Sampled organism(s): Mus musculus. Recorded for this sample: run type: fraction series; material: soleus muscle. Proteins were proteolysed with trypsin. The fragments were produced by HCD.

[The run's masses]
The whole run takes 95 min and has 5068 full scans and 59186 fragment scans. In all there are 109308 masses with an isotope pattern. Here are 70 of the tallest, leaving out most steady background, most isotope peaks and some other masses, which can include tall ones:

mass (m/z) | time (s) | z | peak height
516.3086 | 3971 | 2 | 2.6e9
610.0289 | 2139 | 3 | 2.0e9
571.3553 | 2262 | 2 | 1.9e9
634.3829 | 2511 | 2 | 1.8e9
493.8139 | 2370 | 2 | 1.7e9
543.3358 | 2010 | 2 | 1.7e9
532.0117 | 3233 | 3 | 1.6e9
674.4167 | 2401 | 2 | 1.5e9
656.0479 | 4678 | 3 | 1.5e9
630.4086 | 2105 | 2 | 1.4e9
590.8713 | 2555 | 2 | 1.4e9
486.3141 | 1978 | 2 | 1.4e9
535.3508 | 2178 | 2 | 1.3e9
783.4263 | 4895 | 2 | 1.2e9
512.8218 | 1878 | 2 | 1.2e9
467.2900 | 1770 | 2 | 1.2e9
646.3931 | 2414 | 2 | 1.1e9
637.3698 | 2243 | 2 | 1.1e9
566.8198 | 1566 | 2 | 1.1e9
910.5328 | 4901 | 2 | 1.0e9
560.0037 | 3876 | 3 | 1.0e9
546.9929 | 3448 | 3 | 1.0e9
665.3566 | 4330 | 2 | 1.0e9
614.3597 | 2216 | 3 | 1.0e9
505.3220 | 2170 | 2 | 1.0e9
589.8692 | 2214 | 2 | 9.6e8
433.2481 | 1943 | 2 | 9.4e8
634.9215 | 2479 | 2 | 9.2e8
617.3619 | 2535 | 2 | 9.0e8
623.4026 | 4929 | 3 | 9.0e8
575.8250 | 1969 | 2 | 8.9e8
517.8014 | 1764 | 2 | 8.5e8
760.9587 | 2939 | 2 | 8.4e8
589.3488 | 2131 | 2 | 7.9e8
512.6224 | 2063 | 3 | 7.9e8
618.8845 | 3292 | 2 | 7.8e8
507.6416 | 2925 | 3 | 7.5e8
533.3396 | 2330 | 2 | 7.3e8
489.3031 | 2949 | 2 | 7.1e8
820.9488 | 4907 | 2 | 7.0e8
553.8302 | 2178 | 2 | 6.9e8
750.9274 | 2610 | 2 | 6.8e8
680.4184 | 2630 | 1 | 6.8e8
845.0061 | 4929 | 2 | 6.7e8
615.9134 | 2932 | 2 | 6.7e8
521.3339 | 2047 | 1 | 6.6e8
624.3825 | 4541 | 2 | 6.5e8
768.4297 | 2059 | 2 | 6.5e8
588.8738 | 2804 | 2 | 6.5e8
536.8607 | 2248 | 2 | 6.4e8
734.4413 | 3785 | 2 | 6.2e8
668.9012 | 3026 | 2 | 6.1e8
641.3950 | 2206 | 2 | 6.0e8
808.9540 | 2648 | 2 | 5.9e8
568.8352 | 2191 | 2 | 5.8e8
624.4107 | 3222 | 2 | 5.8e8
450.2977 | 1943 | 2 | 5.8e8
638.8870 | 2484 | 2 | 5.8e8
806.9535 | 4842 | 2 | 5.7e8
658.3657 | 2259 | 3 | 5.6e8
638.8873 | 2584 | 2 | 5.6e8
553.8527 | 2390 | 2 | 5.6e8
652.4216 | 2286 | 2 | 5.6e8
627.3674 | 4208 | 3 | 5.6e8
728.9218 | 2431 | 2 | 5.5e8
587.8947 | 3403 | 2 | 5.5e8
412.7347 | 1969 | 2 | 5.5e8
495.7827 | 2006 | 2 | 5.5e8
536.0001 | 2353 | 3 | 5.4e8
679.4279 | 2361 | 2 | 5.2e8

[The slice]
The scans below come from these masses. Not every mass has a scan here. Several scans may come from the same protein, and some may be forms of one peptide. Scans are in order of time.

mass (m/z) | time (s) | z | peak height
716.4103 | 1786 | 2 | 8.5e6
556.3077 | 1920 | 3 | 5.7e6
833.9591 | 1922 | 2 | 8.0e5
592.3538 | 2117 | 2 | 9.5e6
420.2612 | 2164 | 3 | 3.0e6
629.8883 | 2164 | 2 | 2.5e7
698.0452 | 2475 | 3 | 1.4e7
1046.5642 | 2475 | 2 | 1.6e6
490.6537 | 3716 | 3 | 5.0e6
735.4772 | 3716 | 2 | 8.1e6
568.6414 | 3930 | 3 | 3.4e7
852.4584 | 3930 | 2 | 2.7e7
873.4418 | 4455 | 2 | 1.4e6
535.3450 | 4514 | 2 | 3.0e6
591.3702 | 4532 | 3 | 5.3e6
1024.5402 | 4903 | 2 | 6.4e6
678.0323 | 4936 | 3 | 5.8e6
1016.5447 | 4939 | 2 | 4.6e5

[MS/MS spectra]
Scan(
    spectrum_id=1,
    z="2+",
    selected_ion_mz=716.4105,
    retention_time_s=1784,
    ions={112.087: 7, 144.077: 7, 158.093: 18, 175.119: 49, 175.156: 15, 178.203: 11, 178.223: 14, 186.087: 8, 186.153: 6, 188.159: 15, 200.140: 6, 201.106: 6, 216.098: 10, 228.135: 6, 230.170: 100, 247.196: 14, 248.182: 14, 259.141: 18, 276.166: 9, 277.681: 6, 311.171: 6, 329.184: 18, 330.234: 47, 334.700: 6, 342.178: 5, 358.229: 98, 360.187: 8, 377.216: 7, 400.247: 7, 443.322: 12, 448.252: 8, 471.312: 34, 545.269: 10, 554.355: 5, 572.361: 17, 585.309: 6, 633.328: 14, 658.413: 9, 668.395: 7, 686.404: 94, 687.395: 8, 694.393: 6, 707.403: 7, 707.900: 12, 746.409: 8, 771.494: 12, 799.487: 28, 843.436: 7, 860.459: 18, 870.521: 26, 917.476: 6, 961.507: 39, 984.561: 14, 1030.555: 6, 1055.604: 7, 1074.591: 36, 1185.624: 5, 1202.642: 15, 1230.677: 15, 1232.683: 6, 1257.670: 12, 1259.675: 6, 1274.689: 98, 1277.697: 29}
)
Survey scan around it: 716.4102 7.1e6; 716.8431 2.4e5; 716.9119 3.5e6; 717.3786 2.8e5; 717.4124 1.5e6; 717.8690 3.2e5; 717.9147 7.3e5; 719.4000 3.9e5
Shortlist:
1. [TMT6plex]-QITNIANATTR (99%)
Source protein: Hydroxyacyl-coenzyme A dehydrogenase, mitochondrial (Hadh, Q61425)
Peak annotations: 175.119 y1+, 276.166 y2+, 377.216 y3+, 448.252 y4+, 633.328 y6+, 746.409 y7+, 860.459 y8+, 961.507 y9+, 1074.591 y10+, 358.229 b1+, 471.312 b2+, 572.361 b3+, 686.404 b4+, 799.487 b5+, 870.521 b6+, 984.561 b7+, 1055.604 b8+, 158.093 y1-NH3+, 259.141 y2-NH3+, 360.187 y3-NH3+, 545.269 y5-NH3+, 843.436 y8-NH3+, 554.355 b3-H2O+, 668.395 b4-H2O+, 330.234 a1+, 443.322 a2+, 658.413 a4+, 771.494 a5+, 707.403 precursor-H2O++, 707.900 precursor-NH3++, 186.087 int AN, 200.140 int NI-CO, 216.098 int TN, 228.135 int NI, 311.171 int ITN-H2O, 329.184 int ITN, 112.087 imm R-NH3, 230.170 tag ion

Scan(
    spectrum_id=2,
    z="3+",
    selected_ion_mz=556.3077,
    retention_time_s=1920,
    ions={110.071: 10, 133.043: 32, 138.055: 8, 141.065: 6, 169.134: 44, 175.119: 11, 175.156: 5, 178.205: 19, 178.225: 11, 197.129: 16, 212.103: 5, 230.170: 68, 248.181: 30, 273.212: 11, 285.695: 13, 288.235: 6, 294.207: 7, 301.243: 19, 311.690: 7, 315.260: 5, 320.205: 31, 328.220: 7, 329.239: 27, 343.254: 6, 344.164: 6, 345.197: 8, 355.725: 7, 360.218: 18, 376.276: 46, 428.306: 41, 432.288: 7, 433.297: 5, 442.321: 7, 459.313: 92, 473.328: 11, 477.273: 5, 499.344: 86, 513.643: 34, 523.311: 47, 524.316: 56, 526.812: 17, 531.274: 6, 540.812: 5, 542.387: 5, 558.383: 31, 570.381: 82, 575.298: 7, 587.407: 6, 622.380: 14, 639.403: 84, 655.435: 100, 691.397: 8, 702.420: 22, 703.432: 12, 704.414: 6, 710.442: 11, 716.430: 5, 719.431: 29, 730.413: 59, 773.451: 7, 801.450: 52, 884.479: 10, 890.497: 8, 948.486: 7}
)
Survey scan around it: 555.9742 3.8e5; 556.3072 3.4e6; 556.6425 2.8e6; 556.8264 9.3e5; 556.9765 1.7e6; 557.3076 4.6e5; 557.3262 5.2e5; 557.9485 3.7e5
Shortlist:
1. [TMT6plex]-VVAAC[Carbamidomethyl]AM[Oxidation]PVM[Oxidation]K[TMT6plex] (99%)
Source protein: NADH-ubiquinone oxidoreductase 75 kDa subunit, mitochondrial (Ndufs1, Q91VD9)
Peak annotations: 376.276 y1+, 523.311 y2+, 622.380 y3+, 311.690 y3++, 719.431 y4+, 360.218 y4++, 329.239 b1+, 428.306 b2+, 499.344 b3+, 570.381 b4+, 730.413 b5+, 801.450 b6+, 948.486 b7+, 459.313 y2-CH4SO+, 558.383 y3-CH4SO+, 655.435 y4-CH4SO+, 328.220 y4-CH4SO++, 301.243 a1+, 542.387 a4+, 702.420 a5+, 773.451 a6+, 344.164 int M[Oxidation]PV, 133.043 imm C(cam), 230.170 tag ion

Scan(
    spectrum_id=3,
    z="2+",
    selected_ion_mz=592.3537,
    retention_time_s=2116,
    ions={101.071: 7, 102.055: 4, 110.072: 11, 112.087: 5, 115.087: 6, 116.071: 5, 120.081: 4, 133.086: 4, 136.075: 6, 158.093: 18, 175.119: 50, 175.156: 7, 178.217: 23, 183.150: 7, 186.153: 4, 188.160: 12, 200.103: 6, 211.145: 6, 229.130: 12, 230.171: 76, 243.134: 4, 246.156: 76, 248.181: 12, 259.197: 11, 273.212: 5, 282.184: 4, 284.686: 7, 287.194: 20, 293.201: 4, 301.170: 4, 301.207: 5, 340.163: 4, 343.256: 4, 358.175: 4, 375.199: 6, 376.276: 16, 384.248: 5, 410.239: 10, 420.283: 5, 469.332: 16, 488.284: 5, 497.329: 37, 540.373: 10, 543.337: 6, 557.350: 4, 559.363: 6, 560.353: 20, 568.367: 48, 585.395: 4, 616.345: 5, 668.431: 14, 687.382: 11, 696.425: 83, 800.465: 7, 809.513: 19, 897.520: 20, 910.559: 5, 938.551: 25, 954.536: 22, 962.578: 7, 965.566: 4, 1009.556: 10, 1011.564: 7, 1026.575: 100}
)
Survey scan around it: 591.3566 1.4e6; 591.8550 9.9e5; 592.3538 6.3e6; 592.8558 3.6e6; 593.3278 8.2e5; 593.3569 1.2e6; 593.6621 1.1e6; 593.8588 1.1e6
Shortlist:
1. [TMT6plex]-GPLAQIEAR (99%)
Source protein: Protein-cysteine N-palmitoyltransferase HHAT-like protein (Hhatl, Q9D1G3)
Peak annotations: 175.119 y1+, 246.156 y2+, 375.199 y3+, 488.284 y4+, 616.345 y5+, 687.382 y6+, 800.465 y7+, 897.520 y8+, 287.194 b1+, 384.248 b2+, 497.329 b3+, 568.367 b4+, 696.425 b5+, 809.513 b6+, 938.551 b7+, 158.093 y1-NH3+, 229.130 y2-NH3+, 358.175 y3-NH3+, 259.197 a1+, 469.332 a3+, 540.373 a4+, 668.431 a5+, 910.559 a7+, 183.150 int PL-CO, 200.103 int AQ, 211.145 int PL, 243.134 int IE, 282.184 int PLA, 410.239 int PLAQ, 101.071 imm Q, 102.055 imm E, 112.087 imm R-NH3, 230.171 tag ion

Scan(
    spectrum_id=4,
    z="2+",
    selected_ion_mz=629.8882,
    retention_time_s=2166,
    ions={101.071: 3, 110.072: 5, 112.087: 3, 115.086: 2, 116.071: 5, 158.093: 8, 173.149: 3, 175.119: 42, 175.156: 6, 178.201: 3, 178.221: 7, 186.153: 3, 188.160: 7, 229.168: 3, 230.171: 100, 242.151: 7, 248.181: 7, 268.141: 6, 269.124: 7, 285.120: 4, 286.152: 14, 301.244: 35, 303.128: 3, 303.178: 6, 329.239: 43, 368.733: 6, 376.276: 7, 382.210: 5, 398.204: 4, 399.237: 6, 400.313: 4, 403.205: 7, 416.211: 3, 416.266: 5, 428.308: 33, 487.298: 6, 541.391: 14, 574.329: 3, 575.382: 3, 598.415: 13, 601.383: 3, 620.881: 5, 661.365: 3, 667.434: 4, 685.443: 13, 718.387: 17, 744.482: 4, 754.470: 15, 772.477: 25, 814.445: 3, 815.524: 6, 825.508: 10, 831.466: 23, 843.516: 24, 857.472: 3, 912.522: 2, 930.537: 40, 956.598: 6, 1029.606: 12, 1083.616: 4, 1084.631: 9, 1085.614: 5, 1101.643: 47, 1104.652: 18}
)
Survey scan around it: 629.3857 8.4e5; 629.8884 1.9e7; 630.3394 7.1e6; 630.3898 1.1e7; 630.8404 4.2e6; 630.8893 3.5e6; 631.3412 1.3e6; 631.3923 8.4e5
Shortlist:
1. [TMT6plex]-VVLGSSALQR (99%)
Source protein: NADH-ubiquinone oxidoreductase 75 kDa subunit, mitochondrial (Ndufs1, Q91VD9)
Peak annotations: 175.119 y1+, 303.178 y2+, 416.266 y3+, 487.298 y4+, 574.329 y5+, 661.365 y6+, 718.387 y7+, 831.466 y8+, 930.537 y9+, 329.239 b1+, 428.308 b2+, 541.391 b3+, 598.415 b4+, 685.443 b5+, 772.477 b6+, 843.516 b7+, 956.598 b8+, 158.093 y1-NH3+, 286.152 y2-NH3+, 399.237 y3-NH3+, 814.445 y8-NH3+, 912.522 y9-H2O+, 667.434 b5-H2O+, 754.470 b6-H2O+, 825.508 b7-H2O+, 301.244 a1+, 400.313 a2+, 744.482 a6+, 815.524 a7+, 620.881 precursor-H2O++, 242.151 int LQ, 303.128 int GSSA, 101.071 imm Q, 112.087 imm R-NH3, 230.171 tag ion

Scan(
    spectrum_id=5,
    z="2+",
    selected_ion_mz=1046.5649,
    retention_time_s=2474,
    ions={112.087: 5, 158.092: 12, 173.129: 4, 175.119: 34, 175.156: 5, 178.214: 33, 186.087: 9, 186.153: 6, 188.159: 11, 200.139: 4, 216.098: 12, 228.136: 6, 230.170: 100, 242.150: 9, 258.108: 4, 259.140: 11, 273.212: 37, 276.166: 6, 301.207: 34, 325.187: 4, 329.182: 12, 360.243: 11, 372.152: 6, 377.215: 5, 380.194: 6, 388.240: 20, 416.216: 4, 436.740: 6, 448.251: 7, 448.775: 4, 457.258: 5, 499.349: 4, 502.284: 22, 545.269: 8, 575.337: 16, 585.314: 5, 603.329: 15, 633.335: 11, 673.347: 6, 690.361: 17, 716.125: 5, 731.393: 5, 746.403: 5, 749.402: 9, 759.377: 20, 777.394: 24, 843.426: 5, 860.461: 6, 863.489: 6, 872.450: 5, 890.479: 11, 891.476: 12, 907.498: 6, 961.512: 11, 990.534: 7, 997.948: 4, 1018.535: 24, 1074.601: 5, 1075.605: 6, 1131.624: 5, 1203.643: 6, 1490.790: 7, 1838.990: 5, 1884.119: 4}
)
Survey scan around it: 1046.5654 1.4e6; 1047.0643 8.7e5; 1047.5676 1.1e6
Compared with scan 1, the neutral mass is about 660.31 Da heavier. Shared peaks include scan 1's y1+, y2+, y3+, y4+, y6+, y8+, y9+ and y10+. Moved by the same mass: that scan's b1+ to 1018.535 (b8+ here), b2+ to 1131.624 (b9+ here).
Shortlist:
1. [TMT6plex]-ASNTSSLQITNIANATTR (99%)
Source protein: Hydroxyacyl-coenzyme A dehydrogenase, mitochondrial (Hadh, Q61425)
Peak annotations: 175.119 y1+, 276.166 y2+, 377.215 y3+, 448.251 y4+, 633.335 y6+, 860.461 y8+, 961.512 y9+, 1074.601 y10+, 301.207 b1+, 388.240 b2+, 502.284 b3+, 603.329 b4+, 690.361 b5+, 777.394 b6+, 890.479 b7+, 1018.535 b8+, 1131.624 b9+, 158.092 y1-NH3+, 259.140 y2-NH3+, 545.269 y5-NH3+, 843.426 y8-NH3+, 585.314 b4-H2O+, 759.377 b6-H2O+, 273.212 a1+, 360.243 a2+, 575.337 a4+, 749.402 a6+, 186.087 int AN, 200.139 int NI-CO, 216.098 int NT, 228.136 int NI, 242.150 int LQ, 329.182 int SLQ, 416.216 int SSLQ, 112.087 imm R-NH3, 230.170 tag ion, 891.476 b7+ isotope, 1075.605 y10+ isotope

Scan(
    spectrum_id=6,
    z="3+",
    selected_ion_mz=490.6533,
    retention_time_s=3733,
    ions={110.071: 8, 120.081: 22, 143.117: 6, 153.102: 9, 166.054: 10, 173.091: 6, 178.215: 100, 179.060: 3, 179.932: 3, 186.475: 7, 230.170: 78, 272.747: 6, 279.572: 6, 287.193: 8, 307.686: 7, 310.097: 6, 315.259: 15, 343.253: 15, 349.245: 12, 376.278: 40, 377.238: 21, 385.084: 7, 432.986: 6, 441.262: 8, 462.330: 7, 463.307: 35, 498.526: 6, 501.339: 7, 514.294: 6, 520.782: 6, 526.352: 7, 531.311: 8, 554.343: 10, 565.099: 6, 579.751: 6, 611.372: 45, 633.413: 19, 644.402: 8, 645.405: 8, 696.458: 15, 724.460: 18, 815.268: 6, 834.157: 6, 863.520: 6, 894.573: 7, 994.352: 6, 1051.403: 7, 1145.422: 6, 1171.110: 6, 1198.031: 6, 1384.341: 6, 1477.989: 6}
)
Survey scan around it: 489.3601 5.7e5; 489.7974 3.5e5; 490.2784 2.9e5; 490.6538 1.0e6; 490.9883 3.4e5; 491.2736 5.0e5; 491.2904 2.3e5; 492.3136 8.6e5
Shortlist:
1. [TMT6plex]-GPGIGLLGISK[TMT6plex] (99%)
Source protein: Acyl-coenzyme A thioesterase 2, mitochondrial (Acot2, Q9QYR9) (or a close relative)
Peak annotations: 376.278 y1+, 463.307 y2+, 633.413 y4+, 287.193 b1+, 441.262 b3+, 554.343 b4+, 611.372 b5+, 724.460 b6+, 894.573 b8+, 526.352 a4+, 696.458 a6+, 230.170 tag ion

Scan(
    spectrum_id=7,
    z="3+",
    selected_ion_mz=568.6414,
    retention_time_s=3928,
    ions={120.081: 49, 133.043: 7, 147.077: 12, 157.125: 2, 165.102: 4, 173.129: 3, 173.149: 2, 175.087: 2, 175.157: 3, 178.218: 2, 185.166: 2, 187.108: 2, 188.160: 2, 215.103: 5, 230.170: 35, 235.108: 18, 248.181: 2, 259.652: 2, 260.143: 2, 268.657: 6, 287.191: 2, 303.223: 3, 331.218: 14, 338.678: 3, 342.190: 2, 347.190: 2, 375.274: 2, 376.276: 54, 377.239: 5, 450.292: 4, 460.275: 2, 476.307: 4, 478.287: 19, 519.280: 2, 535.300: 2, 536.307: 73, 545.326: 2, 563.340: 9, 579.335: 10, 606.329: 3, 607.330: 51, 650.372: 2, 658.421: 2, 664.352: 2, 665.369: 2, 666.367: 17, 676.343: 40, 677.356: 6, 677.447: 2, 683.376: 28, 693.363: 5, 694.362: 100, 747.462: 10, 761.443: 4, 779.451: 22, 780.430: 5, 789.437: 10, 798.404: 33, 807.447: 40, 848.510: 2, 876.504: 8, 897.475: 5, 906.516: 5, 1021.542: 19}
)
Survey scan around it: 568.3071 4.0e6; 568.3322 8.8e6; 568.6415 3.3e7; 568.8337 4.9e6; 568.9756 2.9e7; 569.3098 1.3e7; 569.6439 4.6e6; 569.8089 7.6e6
Shortlist:
1. [TMT6plex]-TFESLVDFC[Carbamidomethyl]K[TMT6plex] (99%)
Source protein: Hydroxyacyl-coenzyme A dehydrogenase, mitochondrial (Hadh, Q61425)
Peak annotations: 376.276 y1+, 536.307 y2+, 268.657 y2++, 683.376 y3+, 342.190 y3++, 798.404 y4+, 897.475 y5+, 331.218 b1+, 478.287 b2+, 607.330 b3+, 694.362 b4+, 807.447 b5+, 906.516 b6+, 1021.542 b7+, 519.280 y2-NH3+, 260.143 y2-NH3++, 665.369 y3-H2O+, 460.275 b2-H2O+, 789.437 b5-H2O+, 303.223 a1+, 450.292 a2+, 579.335 a3+, 666.367 a4+, 779.451 a5+, 187.108 int VD-CO, 215.103 int VD, 120.081 imm F, 133.043 imm C(cam), 230.170 tag ion

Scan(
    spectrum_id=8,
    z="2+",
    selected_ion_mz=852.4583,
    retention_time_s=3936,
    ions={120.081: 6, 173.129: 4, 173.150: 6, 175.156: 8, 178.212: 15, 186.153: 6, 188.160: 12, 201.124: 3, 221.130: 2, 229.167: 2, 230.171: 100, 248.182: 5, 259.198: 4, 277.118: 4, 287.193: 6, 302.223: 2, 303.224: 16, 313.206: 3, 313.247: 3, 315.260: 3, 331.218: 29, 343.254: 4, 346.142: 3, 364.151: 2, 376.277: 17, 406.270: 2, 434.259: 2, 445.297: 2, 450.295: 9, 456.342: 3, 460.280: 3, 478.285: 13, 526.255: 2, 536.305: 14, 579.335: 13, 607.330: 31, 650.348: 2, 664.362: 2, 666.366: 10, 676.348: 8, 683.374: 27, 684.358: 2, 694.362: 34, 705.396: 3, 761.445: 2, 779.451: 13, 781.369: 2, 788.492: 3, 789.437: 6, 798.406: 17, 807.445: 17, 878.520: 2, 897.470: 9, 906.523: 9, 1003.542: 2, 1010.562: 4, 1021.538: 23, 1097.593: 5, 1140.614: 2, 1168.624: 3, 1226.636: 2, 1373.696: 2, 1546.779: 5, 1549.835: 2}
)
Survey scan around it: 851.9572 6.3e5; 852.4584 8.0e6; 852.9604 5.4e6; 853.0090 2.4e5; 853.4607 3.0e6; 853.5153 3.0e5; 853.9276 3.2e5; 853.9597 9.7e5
Same neutral mass as scan 7, in a different charge state and at about the same time. The peaks in common include that scan's b5+, b6+, b7+, y1+, y2+, y3+, y4+ and y5+.
Shortlist:
1. [TMT6plex]-TFESLVDFC[Carbamidomethyl]K[TMT6plex] (99%)
Source protein: Hydroxyacyl-coenzyme A dehydrogenase, mitochondrial (Hadh, Q61425)
Peak annotations: 376.277 y1+, 536.305 y2+, 683.374 y3+, 798.406 y4+, 897.470 y5+, 1010.562 y6+, 1097.593 y7+, 1226.636 y8+, 1373.696 y9+, 331.218 b1+, 478.285 b2+, 607.330 b3+, 694.362 b4+, 807.445 b5+, 906.523 b6+, 1021.538 b7+, 1168.624 b8+, 781.369 y4-NH3+, 460.280 b2-H2O+, 676.348 b4-H2O+, 789.437 b5-H2O+, 1003.542 b7-H2O+, 303.224 a1+, 450.295 a2+, 579.335 a3+, 666.366 a4+, 779.451 a5+, 878.520 a6+, 1140.614 a8+, 173.129 int SL-CO, 201.124 int SL, 277.118 int FE, 346.142 int FES-H2O, 364.151 int FES, 120.081 imm F, 230.171 tag ion

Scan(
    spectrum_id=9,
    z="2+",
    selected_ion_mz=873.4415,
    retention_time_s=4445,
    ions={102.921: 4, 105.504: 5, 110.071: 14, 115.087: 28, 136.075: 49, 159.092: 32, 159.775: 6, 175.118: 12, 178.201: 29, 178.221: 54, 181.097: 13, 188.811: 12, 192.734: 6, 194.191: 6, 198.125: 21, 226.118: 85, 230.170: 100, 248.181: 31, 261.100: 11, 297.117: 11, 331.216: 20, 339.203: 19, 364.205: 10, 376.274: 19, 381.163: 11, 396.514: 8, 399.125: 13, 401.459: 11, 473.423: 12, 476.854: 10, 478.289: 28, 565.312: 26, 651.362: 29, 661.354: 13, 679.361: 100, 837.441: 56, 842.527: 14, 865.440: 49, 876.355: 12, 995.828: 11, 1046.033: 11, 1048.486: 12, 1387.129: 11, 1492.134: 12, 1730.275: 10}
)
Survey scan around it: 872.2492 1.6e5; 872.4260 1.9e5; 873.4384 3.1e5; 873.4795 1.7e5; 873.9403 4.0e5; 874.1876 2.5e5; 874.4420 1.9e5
Shortlist:
1. [TMT6plex]-TFSNWPTYPQLY (50%)
Source protein: Glutaredoxin-3 (Glrx3, Q9CQM9), if the peptide is right
Peak annotations: 331.216 b1+, 478.289 b2+, 565.312 b3+, 679.361 b4+, 865.440 b5+, 661.354 b4-H2O+, 651.362 a4+, 837.441 a5+, 339.203 int PQL, 136.075 imm Y, 159.092 imm W, 230.170 tag ion

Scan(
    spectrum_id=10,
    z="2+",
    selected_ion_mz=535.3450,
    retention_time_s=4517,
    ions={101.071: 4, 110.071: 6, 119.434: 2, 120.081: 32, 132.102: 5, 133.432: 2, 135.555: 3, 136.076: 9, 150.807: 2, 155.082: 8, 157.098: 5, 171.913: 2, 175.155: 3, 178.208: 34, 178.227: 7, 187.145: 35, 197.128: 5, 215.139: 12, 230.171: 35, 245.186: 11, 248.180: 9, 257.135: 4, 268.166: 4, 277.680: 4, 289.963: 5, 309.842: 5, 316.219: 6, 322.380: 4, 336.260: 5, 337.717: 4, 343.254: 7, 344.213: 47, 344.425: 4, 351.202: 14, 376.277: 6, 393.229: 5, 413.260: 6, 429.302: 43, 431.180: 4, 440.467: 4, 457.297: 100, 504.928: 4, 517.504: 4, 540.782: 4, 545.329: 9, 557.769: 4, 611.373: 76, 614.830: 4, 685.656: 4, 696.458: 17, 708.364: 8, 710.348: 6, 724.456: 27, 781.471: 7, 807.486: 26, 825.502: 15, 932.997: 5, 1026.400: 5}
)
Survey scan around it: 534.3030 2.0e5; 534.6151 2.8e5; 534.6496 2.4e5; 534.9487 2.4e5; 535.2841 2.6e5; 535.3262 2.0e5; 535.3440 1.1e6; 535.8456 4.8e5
Shortlist:
1. [TMT6plex]-NIPGITLL (99%)
Source protein: Large ribosomal subunit protein uL4 (Rpl4, Q9D8E6)
Peak annotations: 132.102 y1+, 245.186 y2+, 344.213 b1+, 457.297 b2+, 611.373 b4+, 724.456 b5+, 825.502 b6+, 807.486 b6-H2O+, 316.219 a1+, 429.302 a2+, 696.458 a5+, 155.082 int PG, 187.145 int IT-CO, 197.128 int IT-H2O, 215.139 int IT, 268.166 int IPG, 230.171 tag ion

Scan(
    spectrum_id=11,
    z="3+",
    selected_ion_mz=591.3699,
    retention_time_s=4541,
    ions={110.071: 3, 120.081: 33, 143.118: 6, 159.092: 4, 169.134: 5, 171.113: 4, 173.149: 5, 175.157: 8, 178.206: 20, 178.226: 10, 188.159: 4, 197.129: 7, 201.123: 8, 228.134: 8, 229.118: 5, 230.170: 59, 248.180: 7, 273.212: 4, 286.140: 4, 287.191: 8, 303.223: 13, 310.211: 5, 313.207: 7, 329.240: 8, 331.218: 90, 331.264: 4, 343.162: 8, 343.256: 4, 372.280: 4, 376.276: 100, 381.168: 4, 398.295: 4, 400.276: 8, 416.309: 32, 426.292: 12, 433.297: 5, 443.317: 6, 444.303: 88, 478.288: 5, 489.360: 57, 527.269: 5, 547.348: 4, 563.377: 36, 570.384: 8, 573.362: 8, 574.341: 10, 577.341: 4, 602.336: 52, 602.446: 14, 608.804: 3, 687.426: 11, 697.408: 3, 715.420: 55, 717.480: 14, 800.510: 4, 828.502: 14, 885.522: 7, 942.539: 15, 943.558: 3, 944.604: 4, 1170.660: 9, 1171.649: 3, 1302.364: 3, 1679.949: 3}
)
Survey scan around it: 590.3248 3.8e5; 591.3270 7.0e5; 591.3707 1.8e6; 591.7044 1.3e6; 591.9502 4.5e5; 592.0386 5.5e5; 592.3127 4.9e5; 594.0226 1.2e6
Shortlist:
1. [TMT6plex]-VSGELIGGLDIIK[TMT6plex] (99%)
Source protein: Glutaredoxin-3 (Glrx3, Q9CQM9)
Peak annotations: 376.276 y1+, 489.360 y2+, 602.446 y3+, 717.480 y4+, 944.604 y7+, 329.240 b1+, 602.336 b4+, 715.420 b5+, 828.502 b6+, 885.522 b7+, 942.539 b8+, 1170.660 b10+, 697.408 b5-H2O+, 574.341 a4+, 687.426 a5+, 800.510 a6+, 228.134 int IGG, 286.140 int GLD, 343.162 int GGLD, 230.170 tag ion

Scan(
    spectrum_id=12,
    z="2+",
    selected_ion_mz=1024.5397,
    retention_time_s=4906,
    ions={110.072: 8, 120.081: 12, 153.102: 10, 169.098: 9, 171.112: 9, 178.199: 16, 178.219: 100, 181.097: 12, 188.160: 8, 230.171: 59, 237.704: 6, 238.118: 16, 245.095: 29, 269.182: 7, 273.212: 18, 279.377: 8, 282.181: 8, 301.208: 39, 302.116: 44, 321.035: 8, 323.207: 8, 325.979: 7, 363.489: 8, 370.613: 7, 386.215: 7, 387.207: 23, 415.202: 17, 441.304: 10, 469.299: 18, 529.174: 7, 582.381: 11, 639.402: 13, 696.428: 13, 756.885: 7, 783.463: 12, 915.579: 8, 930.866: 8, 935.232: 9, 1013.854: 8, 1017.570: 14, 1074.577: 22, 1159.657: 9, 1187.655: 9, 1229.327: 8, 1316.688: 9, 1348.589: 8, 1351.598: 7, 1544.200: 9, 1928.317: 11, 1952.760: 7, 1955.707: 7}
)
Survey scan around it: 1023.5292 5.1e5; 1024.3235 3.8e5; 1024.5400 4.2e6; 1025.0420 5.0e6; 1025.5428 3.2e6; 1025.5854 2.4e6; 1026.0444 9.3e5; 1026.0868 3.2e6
Shortlist:
1. [TMT6plex]-APALGGSFSGLEPM[Oxidation]GLLW (65%)
2. [TMT6plex]-APALGGSFSGLEPMGLLW[Oxidation] (30%)
3. [TMT6plex]-APALGGSFSGLEP[Oxidation]MGLLW (5%)
Source protein: Acyl-coenzyme A thioesterase 2, mitochondrial (Acot2, Q9QYR9)
Peak annotations for the leading candidate: 301.208 b1+, 469.299 b3+, 582.381 b4+, 639.402 b5+, 696.428 b6+, 783.463 b7+, 1017.570 b9+, 1074.577 b10+, 1187.655 b11+, 1316.688 b12+, 273.212 a1+, 441.304 a3+, 282.181 int PAL, 302.116 int PM[Oxidation]G, 415.202 int PM[Oxidation]GL, 120.081 imm F, 230.171 tag ion

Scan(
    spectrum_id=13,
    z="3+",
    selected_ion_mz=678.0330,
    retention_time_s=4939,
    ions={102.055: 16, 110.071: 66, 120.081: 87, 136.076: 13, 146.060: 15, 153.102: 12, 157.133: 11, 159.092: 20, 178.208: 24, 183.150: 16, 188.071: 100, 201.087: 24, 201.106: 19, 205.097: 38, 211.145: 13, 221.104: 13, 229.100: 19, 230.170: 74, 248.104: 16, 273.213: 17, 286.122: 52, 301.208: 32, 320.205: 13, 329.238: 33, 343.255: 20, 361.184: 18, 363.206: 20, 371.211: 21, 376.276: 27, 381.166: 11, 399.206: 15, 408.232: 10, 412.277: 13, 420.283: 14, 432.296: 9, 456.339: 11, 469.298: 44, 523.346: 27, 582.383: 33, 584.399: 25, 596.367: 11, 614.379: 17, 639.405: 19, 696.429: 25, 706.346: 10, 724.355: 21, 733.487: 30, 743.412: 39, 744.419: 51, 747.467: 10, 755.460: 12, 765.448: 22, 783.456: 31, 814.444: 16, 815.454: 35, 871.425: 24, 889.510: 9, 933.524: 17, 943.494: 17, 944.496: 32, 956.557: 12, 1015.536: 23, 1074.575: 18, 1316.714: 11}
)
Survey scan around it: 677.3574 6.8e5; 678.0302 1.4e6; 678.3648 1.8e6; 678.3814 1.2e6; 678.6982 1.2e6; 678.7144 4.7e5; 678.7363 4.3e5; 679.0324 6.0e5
Shortlist:
1. [TMT6plex]-APALGGSFSGLEPMGLLW (99%)
Source protein: Acyl-coenzyme A thioesterase 2, mitochondrial (Acot2, Q9QYR9)
Peak annotations: 205.097 y1+, 1015.536 y9+, 301.208 b1+, 469.298 b3+, 582.383 b4+, 639.405 b5+, 696.429 b6+, 783.456 b7+, 1074.575 b10+, 1316.714 b12+, 765.448 b7-H2O+, 273.213 a1+, 755.460 a7+, 286.122 int PMG, 399.206 int PMGL, 102.055 imm E, 120.081 imm F, 159.092 imm W, 230.170 tag ion

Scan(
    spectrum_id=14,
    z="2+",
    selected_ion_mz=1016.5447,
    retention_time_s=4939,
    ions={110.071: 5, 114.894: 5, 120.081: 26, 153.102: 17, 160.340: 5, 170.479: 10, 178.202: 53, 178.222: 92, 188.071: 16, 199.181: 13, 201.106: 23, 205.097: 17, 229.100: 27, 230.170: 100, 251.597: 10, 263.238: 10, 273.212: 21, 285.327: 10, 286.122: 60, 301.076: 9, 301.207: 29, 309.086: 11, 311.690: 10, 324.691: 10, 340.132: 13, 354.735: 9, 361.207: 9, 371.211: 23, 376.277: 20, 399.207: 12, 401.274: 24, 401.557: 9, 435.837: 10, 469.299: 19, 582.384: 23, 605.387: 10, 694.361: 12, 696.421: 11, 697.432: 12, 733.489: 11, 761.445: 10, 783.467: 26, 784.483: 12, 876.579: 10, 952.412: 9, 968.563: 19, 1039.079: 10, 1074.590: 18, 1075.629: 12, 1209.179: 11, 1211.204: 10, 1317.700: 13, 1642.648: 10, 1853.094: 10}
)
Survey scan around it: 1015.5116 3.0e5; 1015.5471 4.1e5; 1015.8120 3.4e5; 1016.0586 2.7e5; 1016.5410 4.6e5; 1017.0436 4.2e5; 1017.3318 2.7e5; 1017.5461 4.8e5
The same neutral mass as scan 13, at another charge and at about the same time. Shared peaks include that scan's b1+, b3+, b4+, b6+, b7+, b10+ and y1+.
Shortlist:
1. [TMT6plex]-APALGGSFSGLEPMGLLW (80%)
Source protein: Acyl-coenzyme A thioesterase 2, mitochondrial (Acot2, Q9QYR9), if the peptide is right
Peak annotations: 205.097 y1+, 301.207 b1+, 469.299 b3+, 582.384 b4+, 696.421 b6+, 783.467 b7+, 1074.590 b10+, 273.212 a1+, 120.081 imm F, 230.170 tag ion

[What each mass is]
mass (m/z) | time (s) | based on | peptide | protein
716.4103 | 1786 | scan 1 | [TMT6plex]-QITNIANATTR | Hadh
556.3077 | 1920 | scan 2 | [TMT6plex]-VVAAC[Carbamidomethyl]AM[Oxidation]PVM[Oxidation]K[TMT6plex] | Ndufs1
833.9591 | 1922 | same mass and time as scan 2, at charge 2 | [TMT6plex]-VVAAC[Carbamidomethyl]AM[Oxidation]PVM[Oxidation]K[TMT6plex] | Ndufs1
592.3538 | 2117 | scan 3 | [TMT6plex]-GPLAQIEAR | Hhatl
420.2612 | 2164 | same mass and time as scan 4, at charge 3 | [TMT6plex]-VVLGSSALQR | Ndufs1
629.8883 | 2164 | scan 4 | [TMT6plex]-VVLGSSALQR | Ndufs1
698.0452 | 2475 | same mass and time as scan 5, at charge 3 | [TMT6plex]-ASNTSSLQITNIANATTR | Hadh
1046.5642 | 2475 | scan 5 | [TMT6plex]-ASNTSSLQITNIANATTR | Hadh
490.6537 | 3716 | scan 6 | [TMT6plex]-GPGIGLLGISK[TMT6plex] | Acot2 (or a close relative)
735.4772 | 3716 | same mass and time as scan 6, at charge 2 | [TMT6plex]-GPGIGLLGISK[TMT6plex] | Acot2 (or a close relative)
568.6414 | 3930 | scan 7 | [TMT6plex]-TFESLVDFC[Carbamidomethyl]K[TMT6plex] | Hadh
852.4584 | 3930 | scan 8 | [TMT6plex]-TFESLVDFC[Carbamidomethyl]K[TMT6plex] | Hadh
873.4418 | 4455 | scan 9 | [TMT6plex]-TFSNWPTYPQLY (only a guess) | Glrx3, if the peptide is right
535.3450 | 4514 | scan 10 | [TMT6plex]-NIPGITLL | Rpl4
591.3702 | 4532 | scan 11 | [TMT6plex]-VSGELIGGLDIIK[TMT6plex] | Glrx3
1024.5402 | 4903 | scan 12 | [TMT6plex]-APALGGSFSGLEPM[Oxidation]GLLW (site uncertain) | Acot2
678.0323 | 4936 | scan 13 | [TMT6plex]-APALGGSFSGLEPMGLLW | Acot2
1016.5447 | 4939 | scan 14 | [TMT6plex]-APALGGSFSGLEPMGLLW (uncertain) | Acot2, if the peptide is right

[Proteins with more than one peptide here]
- Scans 1, 5, 7 and 8: 3 peptides of Hydroxyacyl-coenzyme A dehydrogenase, mitochondrial (Hadh, Q61425). These scans cover residues 145-162 and 193-202 of its 314 residues.
- Scans 2 and 4: 2 peptides of NADH-ubiquinone oxidoreductase 75 kDa subunit, mitochondrial (Ndufs1, Q91VD9). These scans cover residues 88-98 and 474-483 of its 727 residues.
- Scans 6, 12 and 13: 2 peptides of Acyl-coenzyme A thioesterase 2, mitochondrial (Acot2, Q9QYR9). These scans cover residues 106-123 and 264-274 of its 453 residues. 1 of the peptides could also come from a close relative. Scan 14 may belong here too.